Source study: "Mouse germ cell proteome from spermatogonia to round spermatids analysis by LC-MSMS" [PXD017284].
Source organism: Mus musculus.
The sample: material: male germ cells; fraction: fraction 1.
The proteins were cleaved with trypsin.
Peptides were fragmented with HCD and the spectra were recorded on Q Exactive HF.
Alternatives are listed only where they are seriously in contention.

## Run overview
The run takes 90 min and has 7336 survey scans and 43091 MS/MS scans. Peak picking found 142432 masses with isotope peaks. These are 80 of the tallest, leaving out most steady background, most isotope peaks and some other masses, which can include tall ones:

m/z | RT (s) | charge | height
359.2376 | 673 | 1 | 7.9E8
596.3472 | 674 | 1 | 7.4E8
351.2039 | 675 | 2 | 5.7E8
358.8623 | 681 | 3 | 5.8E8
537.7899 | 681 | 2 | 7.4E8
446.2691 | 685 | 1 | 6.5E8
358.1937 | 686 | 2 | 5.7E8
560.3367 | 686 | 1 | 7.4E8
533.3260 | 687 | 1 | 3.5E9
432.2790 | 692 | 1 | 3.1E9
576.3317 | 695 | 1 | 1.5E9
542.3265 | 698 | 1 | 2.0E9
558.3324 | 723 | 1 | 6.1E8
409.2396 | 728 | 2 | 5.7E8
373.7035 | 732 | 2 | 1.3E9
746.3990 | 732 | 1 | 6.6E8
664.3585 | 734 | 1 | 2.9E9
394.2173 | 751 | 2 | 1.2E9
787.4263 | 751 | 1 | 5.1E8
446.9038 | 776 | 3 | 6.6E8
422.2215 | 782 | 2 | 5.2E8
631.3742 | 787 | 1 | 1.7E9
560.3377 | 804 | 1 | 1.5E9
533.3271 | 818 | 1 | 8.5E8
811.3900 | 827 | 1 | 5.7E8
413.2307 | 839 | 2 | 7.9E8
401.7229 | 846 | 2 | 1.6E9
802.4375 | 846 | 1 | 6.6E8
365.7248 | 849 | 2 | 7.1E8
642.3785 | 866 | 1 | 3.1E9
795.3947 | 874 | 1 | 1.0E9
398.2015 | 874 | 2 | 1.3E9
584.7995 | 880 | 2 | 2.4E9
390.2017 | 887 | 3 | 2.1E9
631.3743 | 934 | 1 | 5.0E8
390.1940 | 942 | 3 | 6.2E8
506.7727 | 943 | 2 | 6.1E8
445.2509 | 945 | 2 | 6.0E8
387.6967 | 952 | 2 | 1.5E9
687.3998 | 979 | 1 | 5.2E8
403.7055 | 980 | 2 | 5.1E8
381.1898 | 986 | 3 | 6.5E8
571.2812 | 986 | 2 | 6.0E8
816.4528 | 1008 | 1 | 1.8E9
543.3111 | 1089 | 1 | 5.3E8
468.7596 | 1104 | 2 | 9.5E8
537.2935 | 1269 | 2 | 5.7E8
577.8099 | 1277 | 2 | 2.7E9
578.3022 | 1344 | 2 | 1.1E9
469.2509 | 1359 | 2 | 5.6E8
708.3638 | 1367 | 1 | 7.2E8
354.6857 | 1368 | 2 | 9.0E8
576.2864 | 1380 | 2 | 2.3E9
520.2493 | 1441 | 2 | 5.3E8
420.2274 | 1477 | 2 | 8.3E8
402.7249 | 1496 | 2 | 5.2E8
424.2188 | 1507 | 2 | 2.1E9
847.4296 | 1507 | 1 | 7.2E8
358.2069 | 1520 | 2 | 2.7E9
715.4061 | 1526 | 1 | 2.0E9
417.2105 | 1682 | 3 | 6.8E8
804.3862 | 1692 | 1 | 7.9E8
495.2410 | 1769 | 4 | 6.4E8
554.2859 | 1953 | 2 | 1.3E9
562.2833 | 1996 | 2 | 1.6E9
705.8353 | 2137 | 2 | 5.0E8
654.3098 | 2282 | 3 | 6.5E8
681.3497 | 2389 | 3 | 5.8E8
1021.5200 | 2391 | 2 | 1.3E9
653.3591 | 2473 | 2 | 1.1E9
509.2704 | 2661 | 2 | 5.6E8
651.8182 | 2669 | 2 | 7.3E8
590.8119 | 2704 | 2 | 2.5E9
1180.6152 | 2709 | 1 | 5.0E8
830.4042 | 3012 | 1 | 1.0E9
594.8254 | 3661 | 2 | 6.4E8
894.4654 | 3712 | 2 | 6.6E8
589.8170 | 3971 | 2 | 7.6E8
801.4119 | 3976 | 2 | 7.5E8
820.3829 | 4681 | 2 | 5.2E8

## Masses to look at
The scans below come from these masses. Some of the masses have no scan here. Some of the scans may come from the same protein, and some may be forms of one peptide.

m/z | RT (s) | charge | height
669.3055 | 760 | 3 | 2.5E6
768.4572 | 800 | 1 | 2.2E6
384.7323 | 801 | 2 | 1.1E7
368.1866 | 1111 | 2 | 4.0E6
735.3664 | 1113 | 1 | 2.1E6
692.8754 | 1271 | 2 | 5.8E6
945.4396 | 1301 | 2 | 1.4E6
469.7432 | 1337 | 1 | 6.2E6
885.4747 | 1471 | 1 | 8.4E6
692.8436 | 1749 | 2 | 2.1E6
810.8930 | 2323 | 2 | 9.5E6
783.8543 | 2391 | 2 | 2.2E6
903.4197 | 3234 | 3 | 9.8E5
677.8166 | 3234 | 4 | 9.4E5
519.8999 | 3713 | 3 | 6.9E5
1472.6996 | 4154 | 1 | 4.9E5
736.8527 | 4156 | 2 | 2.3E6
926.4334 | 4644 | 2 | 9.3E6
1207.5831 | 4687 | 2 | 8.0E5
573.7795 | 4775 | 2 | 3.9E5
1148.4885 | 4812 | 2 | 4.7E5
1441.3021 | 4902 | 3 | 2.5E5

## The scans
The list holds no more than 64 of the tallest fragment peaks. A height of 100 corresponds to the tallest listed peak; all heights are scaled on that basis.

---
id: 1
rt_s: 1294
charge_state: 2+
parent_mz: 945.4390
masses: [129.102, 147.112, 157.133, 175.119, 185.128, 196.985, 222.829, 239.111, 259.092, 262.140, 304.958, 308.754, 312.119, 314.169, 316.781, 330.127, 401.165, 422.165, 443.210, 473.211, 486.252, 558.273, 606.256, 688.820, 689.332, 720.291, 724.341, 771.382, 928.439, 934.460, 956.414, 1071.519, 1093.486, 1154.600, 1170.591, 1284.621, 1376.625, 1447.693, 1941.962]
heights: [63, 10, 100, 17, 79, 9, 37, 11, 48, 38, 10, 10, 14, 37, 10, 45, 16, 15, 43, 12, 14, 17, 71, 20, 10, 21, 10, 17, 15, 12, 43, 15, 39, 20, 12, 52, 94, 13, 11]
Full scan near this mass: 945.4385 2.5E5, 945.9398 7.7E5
Assigned peaks:
262.140  y2
422.165  y3
606.256  y5
720.291  y6
956.414  y8
1093.486  y9
1376.625  y12
688.820  y12(2+)
1447.693  y13
724.341  y13(2+)
185.128  b2
314.169  b3
443.210  b4
934.460  b9
1071.519  b10
1170.591  b11
1284.621  b12
157.133  a2
259.092  internal EE
312.119  internal EEA-H2O
330.127  internal EEA
558.273  internal PSVHH
Best match: AIEEAPSVHHVNPSC[Carbamidomethyl]KD
ID confidence: 0.99

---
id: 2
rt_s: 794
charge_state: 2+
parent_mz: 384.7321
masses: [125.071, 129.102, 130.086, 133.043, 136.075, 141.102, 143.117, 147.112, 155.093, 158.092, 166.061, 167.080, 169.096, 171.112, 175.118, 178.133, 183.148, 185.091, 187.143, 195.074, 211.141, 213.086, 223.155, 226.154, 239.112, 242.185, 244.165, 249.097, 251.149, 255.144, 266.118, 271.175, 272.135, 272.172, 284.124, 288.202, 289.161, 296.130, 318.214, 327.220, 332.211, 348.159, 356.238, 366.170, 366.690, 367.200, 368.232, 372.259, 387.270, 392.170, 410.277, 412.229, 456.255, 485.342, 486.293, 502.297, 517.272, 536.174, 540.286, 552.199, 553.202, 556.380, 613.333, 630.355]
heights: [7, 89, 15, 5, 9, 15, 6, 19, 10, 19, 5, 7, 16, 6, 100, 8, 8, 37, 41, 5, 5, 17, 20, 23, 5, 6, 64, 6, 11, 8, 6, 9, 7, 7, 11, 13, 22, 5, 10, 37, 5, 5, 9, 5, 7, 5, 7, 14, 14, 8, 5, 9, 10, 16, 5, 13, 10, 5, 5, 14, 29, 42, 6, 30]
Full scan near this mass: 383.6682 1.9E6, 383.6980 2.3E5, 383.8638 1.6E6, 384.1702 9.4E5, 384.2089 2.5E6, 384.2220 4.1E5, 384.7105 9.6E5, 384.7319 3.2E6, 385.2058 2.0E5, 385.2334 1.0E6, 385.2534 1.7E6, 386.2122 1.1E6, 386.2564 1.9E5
Assigned peaks:
147.112  y1
244.165  y2
372.259  y3
485.342  y4
556.380  y5
327.220  y6(2+)
213.086  b2
284.124  b3
129.102  y1-H2O
130.086  y1-NH3
226.154  y2-H2O
195.074  b2-H2O
185.091  a2
410.277  internal PALK
Best match: DPALKPK
ID confidence: 0.99

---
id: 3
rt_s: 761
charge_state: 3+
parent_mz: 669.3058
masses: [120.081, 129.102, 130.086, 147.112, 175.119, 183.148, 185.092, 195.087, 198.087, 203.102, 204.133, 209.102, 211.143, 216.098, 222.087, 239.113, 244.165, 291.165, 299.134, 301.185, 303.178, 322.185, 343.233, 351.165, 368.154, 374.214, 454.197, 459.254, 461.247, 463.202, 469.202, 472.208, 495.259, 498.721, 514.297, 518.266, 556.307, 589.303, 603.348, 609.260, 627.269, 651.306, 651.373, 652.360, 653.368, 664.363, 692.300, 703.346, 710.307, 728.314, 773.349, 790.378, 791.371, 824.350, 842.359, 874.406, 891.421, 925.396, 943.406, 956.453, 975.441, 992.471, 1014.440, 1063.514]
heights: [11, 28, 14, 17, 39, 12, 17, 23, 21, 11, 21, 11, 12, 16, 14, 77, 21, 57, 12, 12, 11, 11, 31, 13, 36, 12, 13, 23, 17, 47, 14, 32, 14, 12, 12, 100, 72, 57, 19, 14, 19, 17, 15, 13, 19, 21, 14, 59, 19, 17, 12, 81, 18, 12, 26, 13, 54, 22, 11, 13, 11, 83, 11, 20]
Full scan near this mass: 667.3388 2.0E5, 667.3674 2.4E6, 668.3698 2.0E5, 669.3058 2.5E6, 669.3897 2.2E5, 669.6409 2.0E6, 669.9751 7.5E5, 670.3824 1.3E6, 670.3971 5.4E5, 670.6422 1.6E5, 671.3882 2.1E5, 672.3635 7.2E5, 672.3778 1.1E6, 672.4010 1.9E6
Assigned peaks: -
Best match: unidentified

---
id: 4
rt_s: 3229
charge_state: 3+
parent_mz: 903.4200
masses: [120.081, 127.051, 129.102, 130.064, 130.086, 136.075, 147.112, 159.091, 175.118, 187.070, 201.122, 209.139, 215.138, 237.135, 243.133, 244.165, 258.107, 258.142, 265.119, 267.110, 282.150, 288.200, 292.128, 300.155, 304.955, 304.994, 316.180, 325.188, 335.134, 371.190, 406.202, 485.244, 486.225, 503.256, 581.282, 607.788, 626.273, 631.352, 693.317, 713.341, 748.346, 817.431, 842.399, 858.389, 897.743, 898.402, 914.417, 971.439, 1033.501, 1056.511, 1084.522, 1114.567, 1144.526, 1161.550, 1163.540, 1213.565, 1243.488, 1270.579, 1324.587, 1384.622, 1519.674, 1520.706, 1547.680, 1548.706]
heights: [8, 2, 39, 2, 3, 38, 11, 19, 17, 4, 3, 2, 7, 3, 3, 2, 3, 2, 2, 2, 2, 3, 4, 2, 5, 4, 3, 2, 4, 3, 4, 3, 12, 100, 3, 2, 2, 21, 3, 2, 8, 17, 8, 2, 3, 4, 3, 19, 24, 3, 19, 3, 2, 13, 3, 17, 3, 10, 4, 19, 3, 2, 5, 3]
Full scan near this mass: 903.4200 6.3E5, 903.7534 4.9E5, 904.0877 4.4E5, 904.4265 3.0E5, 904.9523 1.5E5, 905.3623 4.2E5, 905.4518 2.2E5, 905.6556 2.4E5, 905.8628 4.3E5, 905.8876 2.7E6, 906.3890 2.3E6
Assigned peaks:
175.118  y1
406.202  y4
503.256  y5
631.352  y6
316.180  y6(2+)
817.431  y7
1033.501  y9
1161.550  y10
581.282  y10(2+)
748.346  y13(2+)
187.070  b2
300.155  b3
842.399  b7
971.439  b8
486.225  b8(2+)
1084.522  b9
1213.565  b10
1270.579  b11
1384.622  b12
1547.680  b13
485.244  y5-H2O
1144.526  y10-NH3
282.150  b3-H2O
897.743  prec-NH3(3+)
215.138  internal EL-CO
243.133  internal EL
258.107  internal QE
292.128  internal YQ
335.134  internal GNY
136.075  immonium Y
159.091  immonium W
Best match: DALQREEELEGNYQESWKPSGSR
ID confidence: 0.99

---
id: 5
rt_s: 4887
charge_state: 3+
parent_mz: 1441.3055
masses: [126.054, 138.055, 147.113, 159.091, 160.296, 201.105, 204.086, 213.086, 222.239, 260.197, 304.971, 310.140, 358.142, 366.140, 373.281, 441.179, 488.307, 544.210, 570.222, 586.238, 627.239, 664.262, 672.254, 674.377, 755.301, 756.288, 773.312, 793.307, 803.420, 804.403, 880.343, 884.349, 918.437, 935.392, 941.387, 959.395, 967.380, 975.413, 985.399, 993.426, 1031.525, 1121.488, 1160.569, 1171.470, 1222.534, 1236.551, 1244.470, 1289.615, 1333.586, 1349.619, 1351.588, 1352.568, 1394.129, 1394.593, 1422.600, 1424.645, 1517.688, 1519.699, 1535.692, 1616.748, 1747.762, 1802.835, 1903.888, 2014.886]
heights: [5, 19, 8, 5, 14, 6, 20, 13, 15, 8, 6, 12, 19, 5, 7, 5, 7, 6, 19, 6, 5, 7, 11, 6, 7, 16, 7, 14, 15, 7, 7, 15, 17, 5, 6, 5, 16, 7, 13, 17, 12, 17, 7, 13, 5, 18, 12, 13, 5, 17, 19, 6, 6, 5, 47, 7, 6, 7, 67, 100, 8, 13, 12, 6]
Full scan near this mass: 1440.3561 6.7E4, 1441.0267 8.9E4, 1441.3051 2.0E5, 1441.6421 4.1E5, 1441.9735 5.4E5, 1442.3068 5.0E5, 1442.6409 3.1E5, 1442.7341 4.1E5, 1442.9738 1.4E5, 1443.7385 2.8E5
Assigned peaks:
147.113  y1
260.197  y2
373.281  y3
488.307  y4
674.377  y6
803.420  y7
918.437  y8
1031.525  y9
1160.569  y10
1289.615  y11
1519.699  y13
1616.748  y14
1802.835  y15
1903.888  y16
1394.129  y24(2+)
664.262  b6
793.307  b7
880.343  b8
993.426  b9
1121.488  b10
1222.534  b11
1351.588  b12
1422.600  b13
1535.692  b14
1747.762  b16
2014.886  y17-NH3
975.413  b9-H2O
1333.586  b12-H2O
1517.688  b14-H2O
213.086  internal DP
310.140  internal PDP
358.142  internal PME
441.179  internal PDPM
544.210  internal PMEGE
570.222  internal PDPME
586.238  internal PTEEE
159.091  immonium W
Best match: ADPDHQESLQTEAIPDPMEGEQTWPTEEELDEADDLLK
ID confidence: 0.99

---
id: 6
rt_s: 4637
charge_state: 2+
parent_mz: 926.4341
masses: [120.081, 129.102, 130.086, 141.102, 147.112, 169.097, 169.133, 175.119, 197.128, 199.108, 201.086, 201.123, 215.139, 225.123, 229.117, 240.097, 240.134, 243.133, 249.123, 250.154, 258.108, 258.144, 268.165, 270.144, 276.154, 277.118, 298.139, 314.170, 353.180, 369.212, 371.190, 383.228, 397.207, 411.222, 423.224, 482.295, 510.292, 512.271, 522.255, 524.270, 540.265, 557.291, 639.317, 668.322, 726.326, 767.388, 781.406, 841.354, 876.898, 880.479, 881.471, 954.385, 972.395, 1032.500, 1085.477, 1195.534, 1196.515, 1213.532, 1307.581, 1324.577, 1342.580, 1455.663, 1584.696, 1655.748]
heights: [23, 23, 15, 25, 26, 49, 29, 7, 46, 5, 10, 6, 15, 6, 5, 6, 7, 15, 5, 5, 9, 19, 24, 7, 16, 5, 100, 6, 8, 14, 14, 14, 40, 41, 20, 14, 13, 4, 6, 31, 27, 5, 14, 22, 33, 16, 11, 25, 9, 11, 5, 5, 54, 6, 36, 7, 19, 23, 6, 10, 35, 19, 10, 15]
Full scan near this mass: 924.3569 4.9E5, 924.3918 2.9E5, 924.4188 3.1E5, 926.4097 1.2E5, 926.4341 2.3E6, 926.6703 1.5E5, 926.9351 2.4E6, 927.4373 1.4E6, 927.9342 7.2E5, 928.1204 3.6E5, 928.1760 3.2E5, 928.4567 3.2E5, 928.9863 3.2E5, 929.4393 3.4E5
Assigned peaks:
147.112  y1
276.154  y2
423.224  y3
524.270  y4
726.326  y6
841.354  y7
972.395  y8
1085.477  y9
1213.532  y10
1342.580  y11
1455.663  y12
1584.696  y13
1655.748  y14
876.898  y15(2+)
197.128  b2
268.165  b3
397.207  b4
510.292  b5
767.388  b7
880.479  b8
129.102  y1-H2O
130.086  y1-NH3
258.144  y2-H2O
954.385  y8-H2O
1195.534  y10-H2O
1196.515  y10-NH3
1324.577  y11-H2O
250.154  b3-H2O
169.133  a2
369.212  a4
482.295  a5
141.102  internal PA-CO
169.097  internal PA
201.086  internal AE
215.139  internal EL-CO
225.123  internal EL-H2O
240.097  internal EQ-H2O
243.133  internal EL
249.123  internal TF
258.108  internal EQ
277.118  internal FE
298.139  internal PAE
314.170  internal AEL
353.180  internal LEQ-H2O
371.190  internal LEQ
411.222  internal PAEL
540.265  internal PAELE
668.322  internal PAELEQ
120.081  immonium F
Best match: VPAELEQIMDSDTFEK
ID confidence: 0.99

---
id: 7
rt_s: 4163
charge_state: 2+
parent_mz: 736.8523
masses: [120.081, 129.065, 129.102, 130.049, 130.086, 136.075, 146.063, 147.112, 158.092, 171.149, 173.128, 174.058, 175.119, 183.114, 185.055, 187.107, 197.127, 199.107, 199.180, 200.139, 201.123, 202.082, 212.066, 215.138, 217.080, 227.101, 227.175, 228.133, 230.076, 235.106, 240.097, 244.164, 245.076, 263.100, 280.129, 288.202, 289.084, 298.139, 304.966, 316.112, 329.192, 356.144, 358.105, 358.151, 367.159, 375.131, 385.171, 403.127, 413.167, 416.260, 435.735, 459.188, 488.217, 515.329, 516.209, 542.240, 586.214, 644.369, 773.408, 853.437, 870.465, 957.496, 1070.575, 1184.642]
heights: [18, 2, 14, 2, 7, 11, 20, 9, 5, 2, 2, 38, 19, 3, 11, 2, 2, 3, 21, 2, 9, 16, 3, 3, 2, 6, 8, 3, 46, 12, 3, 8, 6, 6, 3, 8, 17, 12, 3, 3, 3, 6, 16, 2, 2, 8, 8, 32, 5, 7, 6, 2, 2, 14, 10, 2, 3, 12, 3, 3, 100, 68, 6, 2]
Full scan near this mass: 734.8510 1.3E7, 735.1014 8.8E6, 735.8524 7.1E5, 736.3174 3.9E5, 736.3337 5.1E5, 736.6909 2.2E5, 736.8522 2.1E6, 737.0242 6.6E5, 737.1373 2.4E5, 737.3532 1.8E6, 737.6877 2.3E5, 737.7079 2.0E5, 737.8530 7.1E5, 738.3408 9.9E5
Assigned peaks:
175.119  y1
288.202  y2
416.260  y3
515.329  y4
644.369  y5
773.408  y6
870.465  y7
435.735  y7(2+)
957.496  y8
1070.575  y9
174.058  b1
289.084  b2
403.127  b3
516.209  b4
158.092  y1-NH3
853.437  y7-NH3
586.214  b5-NH3
146.063  a1
375.131  a3
488.217  a4
173.128  internal LS-CO
183.114  internal LS-H2O
199.107  internal PE-CO
200.139  internal NL-CO
201.123  internal LS
202.082  internal DN-CO
227.101  internal PE
228.133  internal NL
230.076  internal DN
356.144  internal PEE
Best match: [Acetyl]-MDNLSPEEVQLR
ID confidence: 0.99

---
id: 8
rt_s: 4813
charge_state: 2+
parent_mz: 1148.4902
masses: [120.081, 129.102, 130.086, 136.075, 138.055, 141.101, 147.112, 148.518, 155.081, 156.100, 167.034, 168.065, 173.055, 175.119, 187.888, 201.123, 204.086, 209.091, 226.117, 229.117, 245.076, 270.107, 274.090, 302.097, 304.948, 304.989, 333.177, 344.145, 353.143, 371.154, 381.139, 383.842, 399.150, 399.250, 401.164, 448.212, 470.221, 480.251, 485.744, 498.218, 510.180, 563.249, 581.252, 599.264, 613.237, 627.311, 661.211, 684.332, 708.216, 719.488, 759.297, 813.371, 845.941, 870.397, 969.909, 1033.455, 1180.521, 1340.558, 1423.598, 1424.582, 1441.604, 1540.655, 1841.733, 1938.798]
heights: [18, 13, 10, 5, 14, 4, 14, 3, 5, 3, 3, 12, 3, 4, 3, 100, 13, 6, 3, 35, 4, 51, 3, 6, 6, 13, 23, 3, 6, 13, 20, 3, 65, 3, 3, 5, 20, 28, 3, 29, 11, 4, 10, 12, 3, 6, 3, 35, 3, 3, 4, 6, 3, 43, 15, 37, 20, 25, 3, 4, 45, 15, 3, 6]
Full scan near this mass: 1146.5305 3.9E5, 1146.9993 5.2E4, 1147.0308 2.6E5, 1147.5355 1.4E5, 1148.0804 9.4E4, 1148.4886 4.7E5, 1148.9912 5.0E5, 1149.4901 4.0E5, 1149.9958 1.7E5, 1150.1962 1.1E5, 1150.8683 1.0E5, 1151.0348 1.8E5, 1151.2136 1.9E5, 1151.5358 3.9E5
Assigned peaks:
147.112  y1
333.177  y3
480.251  y4
627.311  y5
684.332  y6
813.371  y7
870.397  y8
1033.455  y9
1180.521  y10
1340.558  y11
1441.604  y12
1540.655  y13
1841.733  y16
1938.798  y17
969.909  y17(2+)
229.117  b2
129.102  y1-H2O
130.086  y1-NH3
1423.598  y12-H2O
1424.582  y12-NH3
201.123  a2
155.081  internal PG
173.055  internal GD
245.076  internal DE
270.107  internal PGD
302.097  internal GDE
344.145  internal DEV
399.150  internal EPGD
401.164  internal GDEV
498.218  internal PGDEV
599.264  internal PGDEVT
120.081  immonium F
136.075  immonium Y
Best match: DIEPGDEVTC[Carbamidomethyl]FYGEGFFGEK
ID confidence: 0.99

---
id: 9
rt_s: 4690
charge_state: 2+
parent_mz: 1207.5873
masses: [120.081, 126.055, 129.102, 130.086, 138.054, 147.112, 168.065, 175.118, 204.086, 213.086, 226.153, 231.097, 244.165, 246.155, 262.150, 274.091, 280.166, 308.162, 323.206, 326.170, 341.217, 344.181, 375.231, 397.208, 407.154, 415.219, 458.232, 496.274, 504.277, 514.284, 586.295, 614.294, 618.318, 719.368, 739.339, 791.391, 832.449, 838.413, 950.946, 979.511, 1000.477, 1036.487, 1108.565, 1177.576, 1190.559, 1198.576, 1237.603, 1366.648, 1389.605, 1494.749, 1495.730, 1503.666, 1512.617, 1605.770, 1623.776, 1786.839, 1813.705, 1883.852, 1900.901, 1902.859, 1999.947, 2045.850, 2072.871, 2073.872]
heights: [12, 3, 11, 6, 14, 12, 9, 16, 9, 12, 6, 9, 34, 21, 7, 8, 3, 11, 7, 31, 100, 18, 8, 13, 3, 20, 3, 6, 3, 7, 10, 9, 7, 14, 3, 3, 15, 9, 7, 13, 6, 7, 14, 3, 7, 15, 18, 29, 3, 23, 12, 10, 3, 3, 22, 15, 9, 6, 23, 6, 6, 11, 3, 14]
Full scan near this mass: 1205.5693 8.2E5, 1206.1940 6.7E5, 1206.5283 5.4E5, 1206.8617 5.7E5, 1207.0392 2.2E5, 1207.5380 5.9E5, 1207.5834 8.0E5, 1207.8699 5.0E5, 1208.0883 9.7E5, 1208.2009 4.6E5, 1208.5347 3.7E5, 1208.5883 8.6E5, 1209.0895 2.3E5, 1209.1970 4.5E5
Assigned peaks:
175.118  y1
262.150  y2
375.231  y3
504.277  y4
618.318  y5
719.368  y6
832.449  y7
979.511  y8
1108.565  y9
1237.603  y10
1366.648  y11
1494.749  y12
1623.776  y13
1786.839  y14
1900.901  y15
950.946  y15(2+)
1999.947  y16
1000.477  y16(2+)
231.097  b2
344.181  b3
415.219  b4
514.284  b5
791.391  b7
1177.576  b10
1605.770  y13-H2O
1883.852  y15-NH3
213.086  b2-H2O
326.170  b3-H2O
397.208  b4-H2O
496.274  b5-H2O
1198.576  prec-H2O(2+)
407.154  internal NYE
120.081  immonium F
Best match: ETLAVNYEKEEEFLTNELSR
ID confidence: 0.99

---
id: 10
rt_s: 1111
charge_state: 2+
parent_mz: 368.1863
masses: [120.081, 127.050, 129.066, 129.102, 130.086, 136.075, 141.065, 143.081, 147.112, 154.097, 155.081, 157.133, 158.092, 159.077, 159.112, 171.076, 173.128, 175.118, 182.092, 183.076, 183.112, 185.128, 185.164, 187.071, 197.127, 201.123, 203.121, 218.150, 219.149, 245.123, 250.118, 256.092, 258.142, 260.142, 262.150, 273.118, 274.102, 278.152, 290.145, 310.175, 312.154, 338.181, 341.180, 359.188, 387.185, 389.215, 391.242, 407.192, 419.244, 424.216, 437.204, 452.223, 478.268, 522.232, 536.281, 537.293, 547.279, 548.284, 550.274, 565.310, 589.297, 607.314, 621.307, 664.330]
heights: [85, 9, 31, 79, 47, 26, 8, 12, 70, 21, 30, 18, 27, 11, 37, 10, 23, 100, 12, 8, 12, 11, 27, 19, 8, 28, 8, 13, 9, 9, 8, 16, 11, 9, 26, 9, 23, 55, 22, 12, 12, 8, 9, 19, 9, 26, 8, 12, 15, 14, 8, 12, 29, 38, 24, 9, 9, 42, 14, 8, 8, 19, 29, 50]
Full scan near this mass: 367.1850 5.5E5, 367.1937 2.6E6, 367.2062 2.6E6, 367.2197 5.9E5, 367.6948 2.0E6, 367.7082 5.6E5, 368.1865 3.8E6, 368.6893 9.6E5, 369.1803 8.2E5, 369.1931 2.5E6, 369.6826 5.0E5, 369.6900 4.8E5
Assigned peaks:
147.112  y1
278.152  y2
478.268  y4
607.314  y5
664.330  y6
129.066  b2
129.102  y1-H2O
130.086  y1-NH3
260.142  y2-H2O
589.297  y5-H2O
256.092  internal GES-H2O
274.102  internal GES
387.185  internal GESL
Best match: AGESLMK
ID confidence: 0.99

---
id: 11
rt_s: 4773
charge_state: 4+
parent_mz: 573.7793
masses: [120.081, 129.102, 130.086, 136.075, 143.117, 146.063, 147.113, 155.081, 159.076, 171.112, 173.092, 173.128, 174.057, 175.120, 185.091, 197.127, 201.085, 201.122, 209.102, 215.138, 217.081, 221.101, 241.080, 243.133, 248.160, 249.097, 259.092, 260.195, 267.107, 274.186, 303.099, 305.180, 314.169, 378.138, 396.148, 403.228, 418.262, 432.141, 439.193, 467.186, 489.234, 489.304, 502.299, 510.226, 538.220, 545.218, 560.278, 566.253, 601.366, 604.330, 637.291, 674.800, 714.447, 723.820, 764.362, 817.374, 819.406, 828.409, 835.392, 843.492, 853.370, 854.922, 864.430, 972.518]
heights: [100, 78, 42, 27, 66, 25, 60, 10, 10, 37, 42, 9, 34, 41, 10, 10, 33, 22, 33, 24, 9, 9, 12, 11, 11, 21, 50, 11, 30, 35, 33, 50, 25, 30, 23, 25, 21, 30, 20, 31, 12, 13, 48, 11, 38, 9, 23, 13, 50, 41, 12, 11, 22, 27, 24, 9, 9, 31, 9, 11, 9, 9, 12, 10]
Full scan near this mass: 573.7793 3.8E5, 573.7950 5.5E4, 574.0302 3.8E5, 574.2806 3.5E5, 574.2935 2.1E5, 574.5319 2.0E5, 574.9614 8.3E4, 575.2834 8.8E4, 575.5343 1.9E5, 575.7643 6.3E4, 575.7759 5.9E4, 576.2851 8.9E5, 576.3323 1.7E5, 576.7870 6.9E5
Assigned peaks:
147.113  y1
248.160  y2
305.180  y3
418.262  y4
489.304  y5
604.330  y6
828.409  y15(2+)
171.112  b2
566.253  b5
637.291  b6
723.820  b13(2+)
129.102  y1-H2O
130.086  y1-NH3
201.122  y4-NH3(2+)
819.406  y15-H2O(2+)
854.922  y16-H2O(2+)
143.117  a2
378.138  internal EEH-H2O
396.148  internal EEH
467.186  internal AEEH
120.081  immonium F
Best match: VAEEHAPSIVFIDEIDAIGTK plus a calcium ion in place of two protons (+37.947 Da), site not determined
ID confidence: 0.90

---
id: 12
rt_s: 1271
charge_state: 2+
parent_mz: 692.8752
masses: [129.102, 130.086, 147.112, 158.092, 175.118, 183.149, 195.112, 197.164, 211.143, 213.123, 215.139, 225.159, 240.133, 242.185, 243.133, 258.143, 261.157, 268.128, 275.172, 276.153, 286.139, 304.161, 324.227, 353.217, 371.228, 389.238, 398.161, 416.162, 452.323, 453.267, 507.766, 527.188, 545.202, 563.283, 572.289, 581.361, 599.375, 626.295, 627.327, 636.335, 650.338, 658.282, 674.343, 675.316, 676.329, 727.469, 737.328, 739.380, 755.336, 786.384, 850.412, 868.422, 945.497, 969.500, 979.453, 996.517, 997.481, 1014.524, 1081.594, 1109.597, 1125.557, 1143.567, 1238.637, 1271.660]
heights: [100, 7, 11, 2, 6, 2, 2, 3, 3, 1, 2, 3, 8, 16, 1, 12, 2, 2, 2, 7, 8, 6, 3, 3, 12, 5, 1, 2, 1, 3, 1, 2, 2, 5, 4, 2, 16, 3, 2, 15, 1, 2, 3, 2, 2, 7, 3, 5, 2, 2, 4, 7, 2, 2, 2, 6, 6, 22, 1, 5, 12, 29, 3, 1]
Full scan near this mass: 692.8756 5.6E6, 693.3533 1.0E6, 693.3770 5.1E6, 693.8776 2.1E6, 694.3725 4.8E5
Assigned peaks:
147.112  y1
261.157  y2
1014.524  y9
507.766  y9(2+)
1143.567  y10
572.289  y10(2+)
1271.660  y11
636.335  y11(2+)
242.185  b2
371.228  b3
1238.637  b11
129.102  y1-H2O
130.086  y1-NH3
996.517  y9-H2O
1125.557  y10-H2O
563.283  y10-H2O(2+)
627.327  y11-H2O(2+)
225.159  b2-NH3
353.217  b3-H2O
324.227  internal LPL
Best match: IKEEM[Oxidation]LPLGPNK
ID confidence: 0.65
Next best: KIEEM[Oxidation]LPLGPNK (0.10)
The order of two neighbouring residues is in doubt.

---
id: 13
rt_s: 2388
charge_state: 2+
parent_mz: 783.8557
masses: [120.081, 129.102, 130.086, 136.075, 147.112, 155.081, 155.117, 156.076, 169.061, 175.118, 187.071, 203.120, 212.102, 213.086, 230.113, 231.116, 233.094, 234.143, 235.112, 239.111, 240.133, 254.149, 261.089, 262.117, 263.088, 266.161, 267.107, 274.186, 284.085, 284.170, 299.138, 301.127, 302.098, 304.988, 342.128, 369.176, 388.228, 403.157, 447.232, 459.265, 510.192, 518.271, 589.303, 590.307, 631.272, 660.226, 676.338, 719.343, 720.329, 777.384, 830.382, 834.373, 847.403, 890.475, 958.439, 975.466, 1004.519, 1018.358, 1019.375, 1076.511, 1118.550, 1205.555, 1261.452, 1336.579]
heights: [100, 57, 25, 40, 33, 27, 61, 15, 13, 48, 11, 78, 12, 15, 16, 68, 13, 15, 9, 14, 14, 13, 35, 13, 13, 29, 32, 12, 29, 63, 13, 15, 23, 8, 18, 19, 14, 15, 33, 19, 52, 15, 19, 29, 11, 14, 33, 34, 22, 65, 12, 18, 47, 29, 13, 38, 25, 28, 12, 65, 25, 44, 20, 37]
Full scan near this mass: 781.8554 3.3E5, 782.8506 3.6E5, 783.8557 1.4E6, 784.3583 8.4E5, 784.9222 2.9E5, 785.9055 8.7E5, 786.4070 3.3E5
Assigned peaks:
147.112  y1
284.170  y2
447.232  y3
518.271  y4
589.303  y5
676.338  y6
777.384  y7
890.475  y8
1004.519  y9
1118.550  y10
719.343  y13(2+)
187.071  b2
302.098  b3
129.102  y1-H2O
130.086  y1-NH3
266.161  y2-H2O
169.061  b2-H2O
284.085  b3-H2O
660.226  b6-NH3
212.102  internal SAA-H2O
230.113  internal SAA
120.081  immonium F
136.075  immonium Y
Best match: EGDFNNLTSAAYHK
ID confidence: 0.99

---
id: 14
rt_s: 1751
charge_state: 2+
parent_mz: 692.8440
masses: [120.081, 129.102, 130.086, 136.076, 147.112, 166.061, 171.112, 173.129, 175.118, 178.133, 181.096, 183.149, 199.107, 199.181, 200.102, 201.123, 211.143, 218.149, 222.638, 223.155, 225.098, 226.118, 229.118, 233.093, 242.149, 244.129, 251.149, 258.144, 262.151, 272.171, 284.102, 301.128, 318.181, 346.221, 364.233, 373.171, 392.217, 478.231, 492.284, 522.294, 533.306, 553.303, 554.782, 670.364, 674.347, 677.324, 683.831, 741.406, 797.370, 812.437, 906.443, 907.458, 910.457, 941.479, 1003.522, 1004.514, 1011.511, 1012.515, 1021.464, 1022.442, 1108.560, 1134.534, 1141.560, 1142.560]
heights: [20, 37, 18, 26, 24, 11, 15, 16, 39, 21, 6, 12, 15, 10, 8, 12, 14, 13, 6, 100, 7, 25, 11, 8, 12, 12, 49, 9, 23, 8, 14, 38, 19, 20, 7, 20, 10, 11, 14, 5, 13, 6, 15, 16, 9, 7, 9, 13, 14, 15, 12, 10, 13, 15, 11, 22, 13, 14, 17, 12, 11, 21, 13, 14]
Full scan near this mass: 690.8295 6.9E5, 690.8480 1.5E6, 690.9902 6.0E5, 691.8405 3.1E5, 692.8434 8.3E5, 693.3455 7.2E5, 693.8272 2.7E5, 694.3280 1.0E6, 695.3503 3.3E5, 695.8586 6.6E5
Assigned peaks:
147.112  y1
218.149  y2
478.231  y4
677.324  y6
906.443  y9
1021.464  y10
1134.534  y11
251.149  b2
364.233  b3
907.458  b9
129.102  y1-H2O
130.086  y1-NH3
201.123  y2-NH3
346.221  b3-H2O
223.155  a2
Best match: HIIN[Deamidated]SAAAQMEAK
ID confidence: 0.98

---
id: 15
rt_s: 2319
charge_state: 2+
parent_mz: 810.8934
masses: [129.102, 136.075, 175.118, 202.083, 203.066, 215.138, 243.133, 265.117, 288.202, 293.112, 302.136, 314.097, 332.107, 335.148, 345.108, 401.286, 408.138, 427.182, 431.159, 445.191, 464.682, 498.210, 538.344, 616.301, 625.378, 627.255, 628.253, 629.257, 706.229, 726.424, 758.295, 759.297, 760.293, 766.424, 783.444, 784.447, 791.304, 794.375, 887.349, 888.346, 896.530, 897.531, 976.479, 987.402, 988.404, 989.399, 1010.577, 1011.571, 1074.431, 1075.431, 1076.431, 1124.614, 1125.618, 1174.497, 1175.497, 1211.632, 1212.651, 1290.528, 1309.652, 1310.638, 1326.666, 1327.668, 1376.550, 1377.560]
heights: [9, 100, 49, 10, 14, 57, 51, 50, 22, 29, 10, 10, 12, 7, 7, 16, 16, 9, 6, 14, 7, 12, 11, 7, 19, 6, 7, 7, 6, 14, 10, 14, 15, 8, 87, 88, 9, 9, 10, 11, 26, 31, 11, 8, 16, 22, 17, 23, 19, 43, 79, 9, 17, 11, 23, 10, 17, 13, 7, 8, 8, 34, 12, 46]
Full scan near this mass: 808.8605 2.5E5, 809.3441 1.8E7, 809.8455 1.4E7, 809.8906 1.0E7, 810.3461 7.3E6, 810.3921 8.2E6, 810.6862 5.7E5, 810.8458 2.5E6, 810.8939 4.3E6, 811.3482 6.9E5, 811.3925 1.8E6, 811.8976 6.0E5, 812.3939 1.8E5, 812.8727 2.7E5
Assigned peaks: -
Best match: no peptide assigned
Seems to contain ions of: YEDSNNLGTSHLLR (2+, m/z 809.89): y1 175.118, y2 288.202, b2 293.112, y3 401.286, b3 408.138, y4 538.344, y5 625.378, y6 726.424, y7 783.444, y8 896.530, y9 1010.577, y10 1124.614

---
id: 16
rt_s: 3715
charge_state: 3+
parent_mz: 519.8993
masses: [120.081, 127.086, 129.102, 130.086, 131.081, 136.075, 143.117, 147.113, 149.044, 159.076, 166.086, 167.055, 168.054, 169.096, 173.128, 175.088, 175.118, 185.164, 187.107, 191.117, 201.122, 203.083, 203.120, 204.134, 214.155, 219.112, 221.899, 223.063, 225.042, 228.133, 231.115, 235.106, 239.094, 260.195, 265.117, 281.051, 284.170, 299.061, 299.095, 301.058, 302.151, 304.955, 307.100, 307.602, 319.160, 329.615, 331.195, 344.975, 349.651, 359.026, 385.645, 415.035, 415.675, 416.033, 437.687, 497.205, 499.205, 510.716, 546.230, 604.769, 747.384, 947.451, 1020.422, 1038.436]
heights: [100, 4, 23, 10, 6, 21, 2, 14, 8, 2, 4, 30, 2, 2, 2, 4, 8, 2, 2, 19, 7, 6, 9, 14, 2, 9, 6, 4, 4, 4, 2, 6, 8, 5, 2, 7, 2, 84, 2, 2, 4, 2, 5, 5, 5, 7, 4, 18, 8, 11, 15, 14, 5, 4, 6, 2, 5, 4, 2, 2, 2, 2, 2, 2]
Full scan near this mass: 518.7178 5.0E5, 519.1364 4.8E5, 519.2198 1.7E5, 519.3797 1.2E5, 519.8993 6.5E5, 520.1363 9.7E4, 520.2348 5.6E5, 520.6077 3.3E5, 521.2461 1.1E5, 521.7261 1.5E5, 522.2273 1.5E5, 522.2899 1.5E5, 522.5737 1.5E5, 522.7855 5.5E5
Assigned peaks:
147.113  y1
204.134  y2
319.160  y3
1038.436  y9
604.769  y11(2+)
219.112  b2
129.102  y1-H2O
130.086  y1-NH3
187.107  y2-NH3
1020.422  y9-H2O
510.716  y9-H2O(2+)
546.230  y10-H2O(2+)
191.117  a2
302.151  internal AMV
120.081  immonium F
Best match: FAMVAPDVQIEDGK with a calcium ion in place of two protons (+37.947 Da); the site is not settled
ID confidence: 0.40

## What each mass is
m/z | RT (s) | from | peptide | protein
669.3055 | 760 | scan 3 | not assigned | -
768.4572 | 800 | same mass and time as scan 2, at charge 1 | DPALKPK | Alkbh5
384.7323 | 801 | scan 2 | DPALKPK | Alkbh5
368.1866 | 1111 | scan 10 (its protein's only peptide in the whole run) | AGESLMK | Med22 (rests on one peptide)
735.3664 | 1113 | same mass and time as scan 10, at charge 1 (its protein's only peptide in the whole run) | AGESLMK | Med22 (rests on one peptide)
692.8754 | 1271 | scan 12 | IKEEM[Oxidation]LPLGPNK (uncertain) | -
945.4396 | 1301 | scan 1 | AIEEAPSVHHVNPSC[Carbamidomethyl]KD | Ptges2
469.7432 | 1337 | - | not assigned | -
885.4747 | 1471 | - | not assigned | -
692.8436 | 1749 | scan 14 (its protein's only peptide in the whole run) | HIIN[Deamidated]SAAAQMEAK | Mroh1 (rests on one peptide)
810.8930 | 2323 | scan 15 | not assigned | -
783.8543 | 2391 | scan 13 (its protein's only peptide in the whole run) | EGDFNNLTSAAYHK | Pwp2 (rests on one peptide)
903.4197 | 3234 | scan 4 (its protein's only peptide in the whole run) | DALQREEELEGNYQESWKPSGSR | Eloa (rests on one peptide)
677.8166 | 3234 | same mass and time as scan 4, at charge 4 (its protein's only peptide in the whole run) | DALQREEELEGNYQESWKPSGSR | Eloa (rests on one peptide)
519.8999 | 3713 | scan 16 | FAMVAPDVQIEDGK with a calcium ion in place of two protons (+37.947 Da) (unlocalised) (only a guess) | Uba2, if the peptide is right
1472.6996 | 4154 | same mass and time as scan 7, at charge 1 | [Acetyl]-MDNLSPEEVQLR | Snap23
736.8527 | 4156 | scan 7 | [Acetyl]-MDNLSPEEVQLR | Snap23
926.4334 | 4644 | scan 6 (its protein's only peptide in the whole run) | VPAELEQIMDSDTFEK | Zmpste24 (rests on one peptide)
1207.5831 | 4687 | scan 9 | ETLAVNYEKEEEFLTNELSR | Ccdc6
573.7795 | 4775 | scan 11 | VAEEHAPSIVFIDEIDAIGTK with a calcium ion in place of two protons (+37.947 Da); the site is not settled | Psmc1
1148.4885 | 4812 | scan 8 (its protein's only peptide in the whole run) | DIEPGDEVTC[Carbamidomethyl]FYGEGFFGEK | Kmt5c (rests on one peptide)
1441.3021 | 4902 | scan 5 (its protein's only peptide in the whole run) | ADPDHQESLQTEAIPDPMEGEQTWPTEEELDEADDLLK | Tsr1 (rests on one peptide)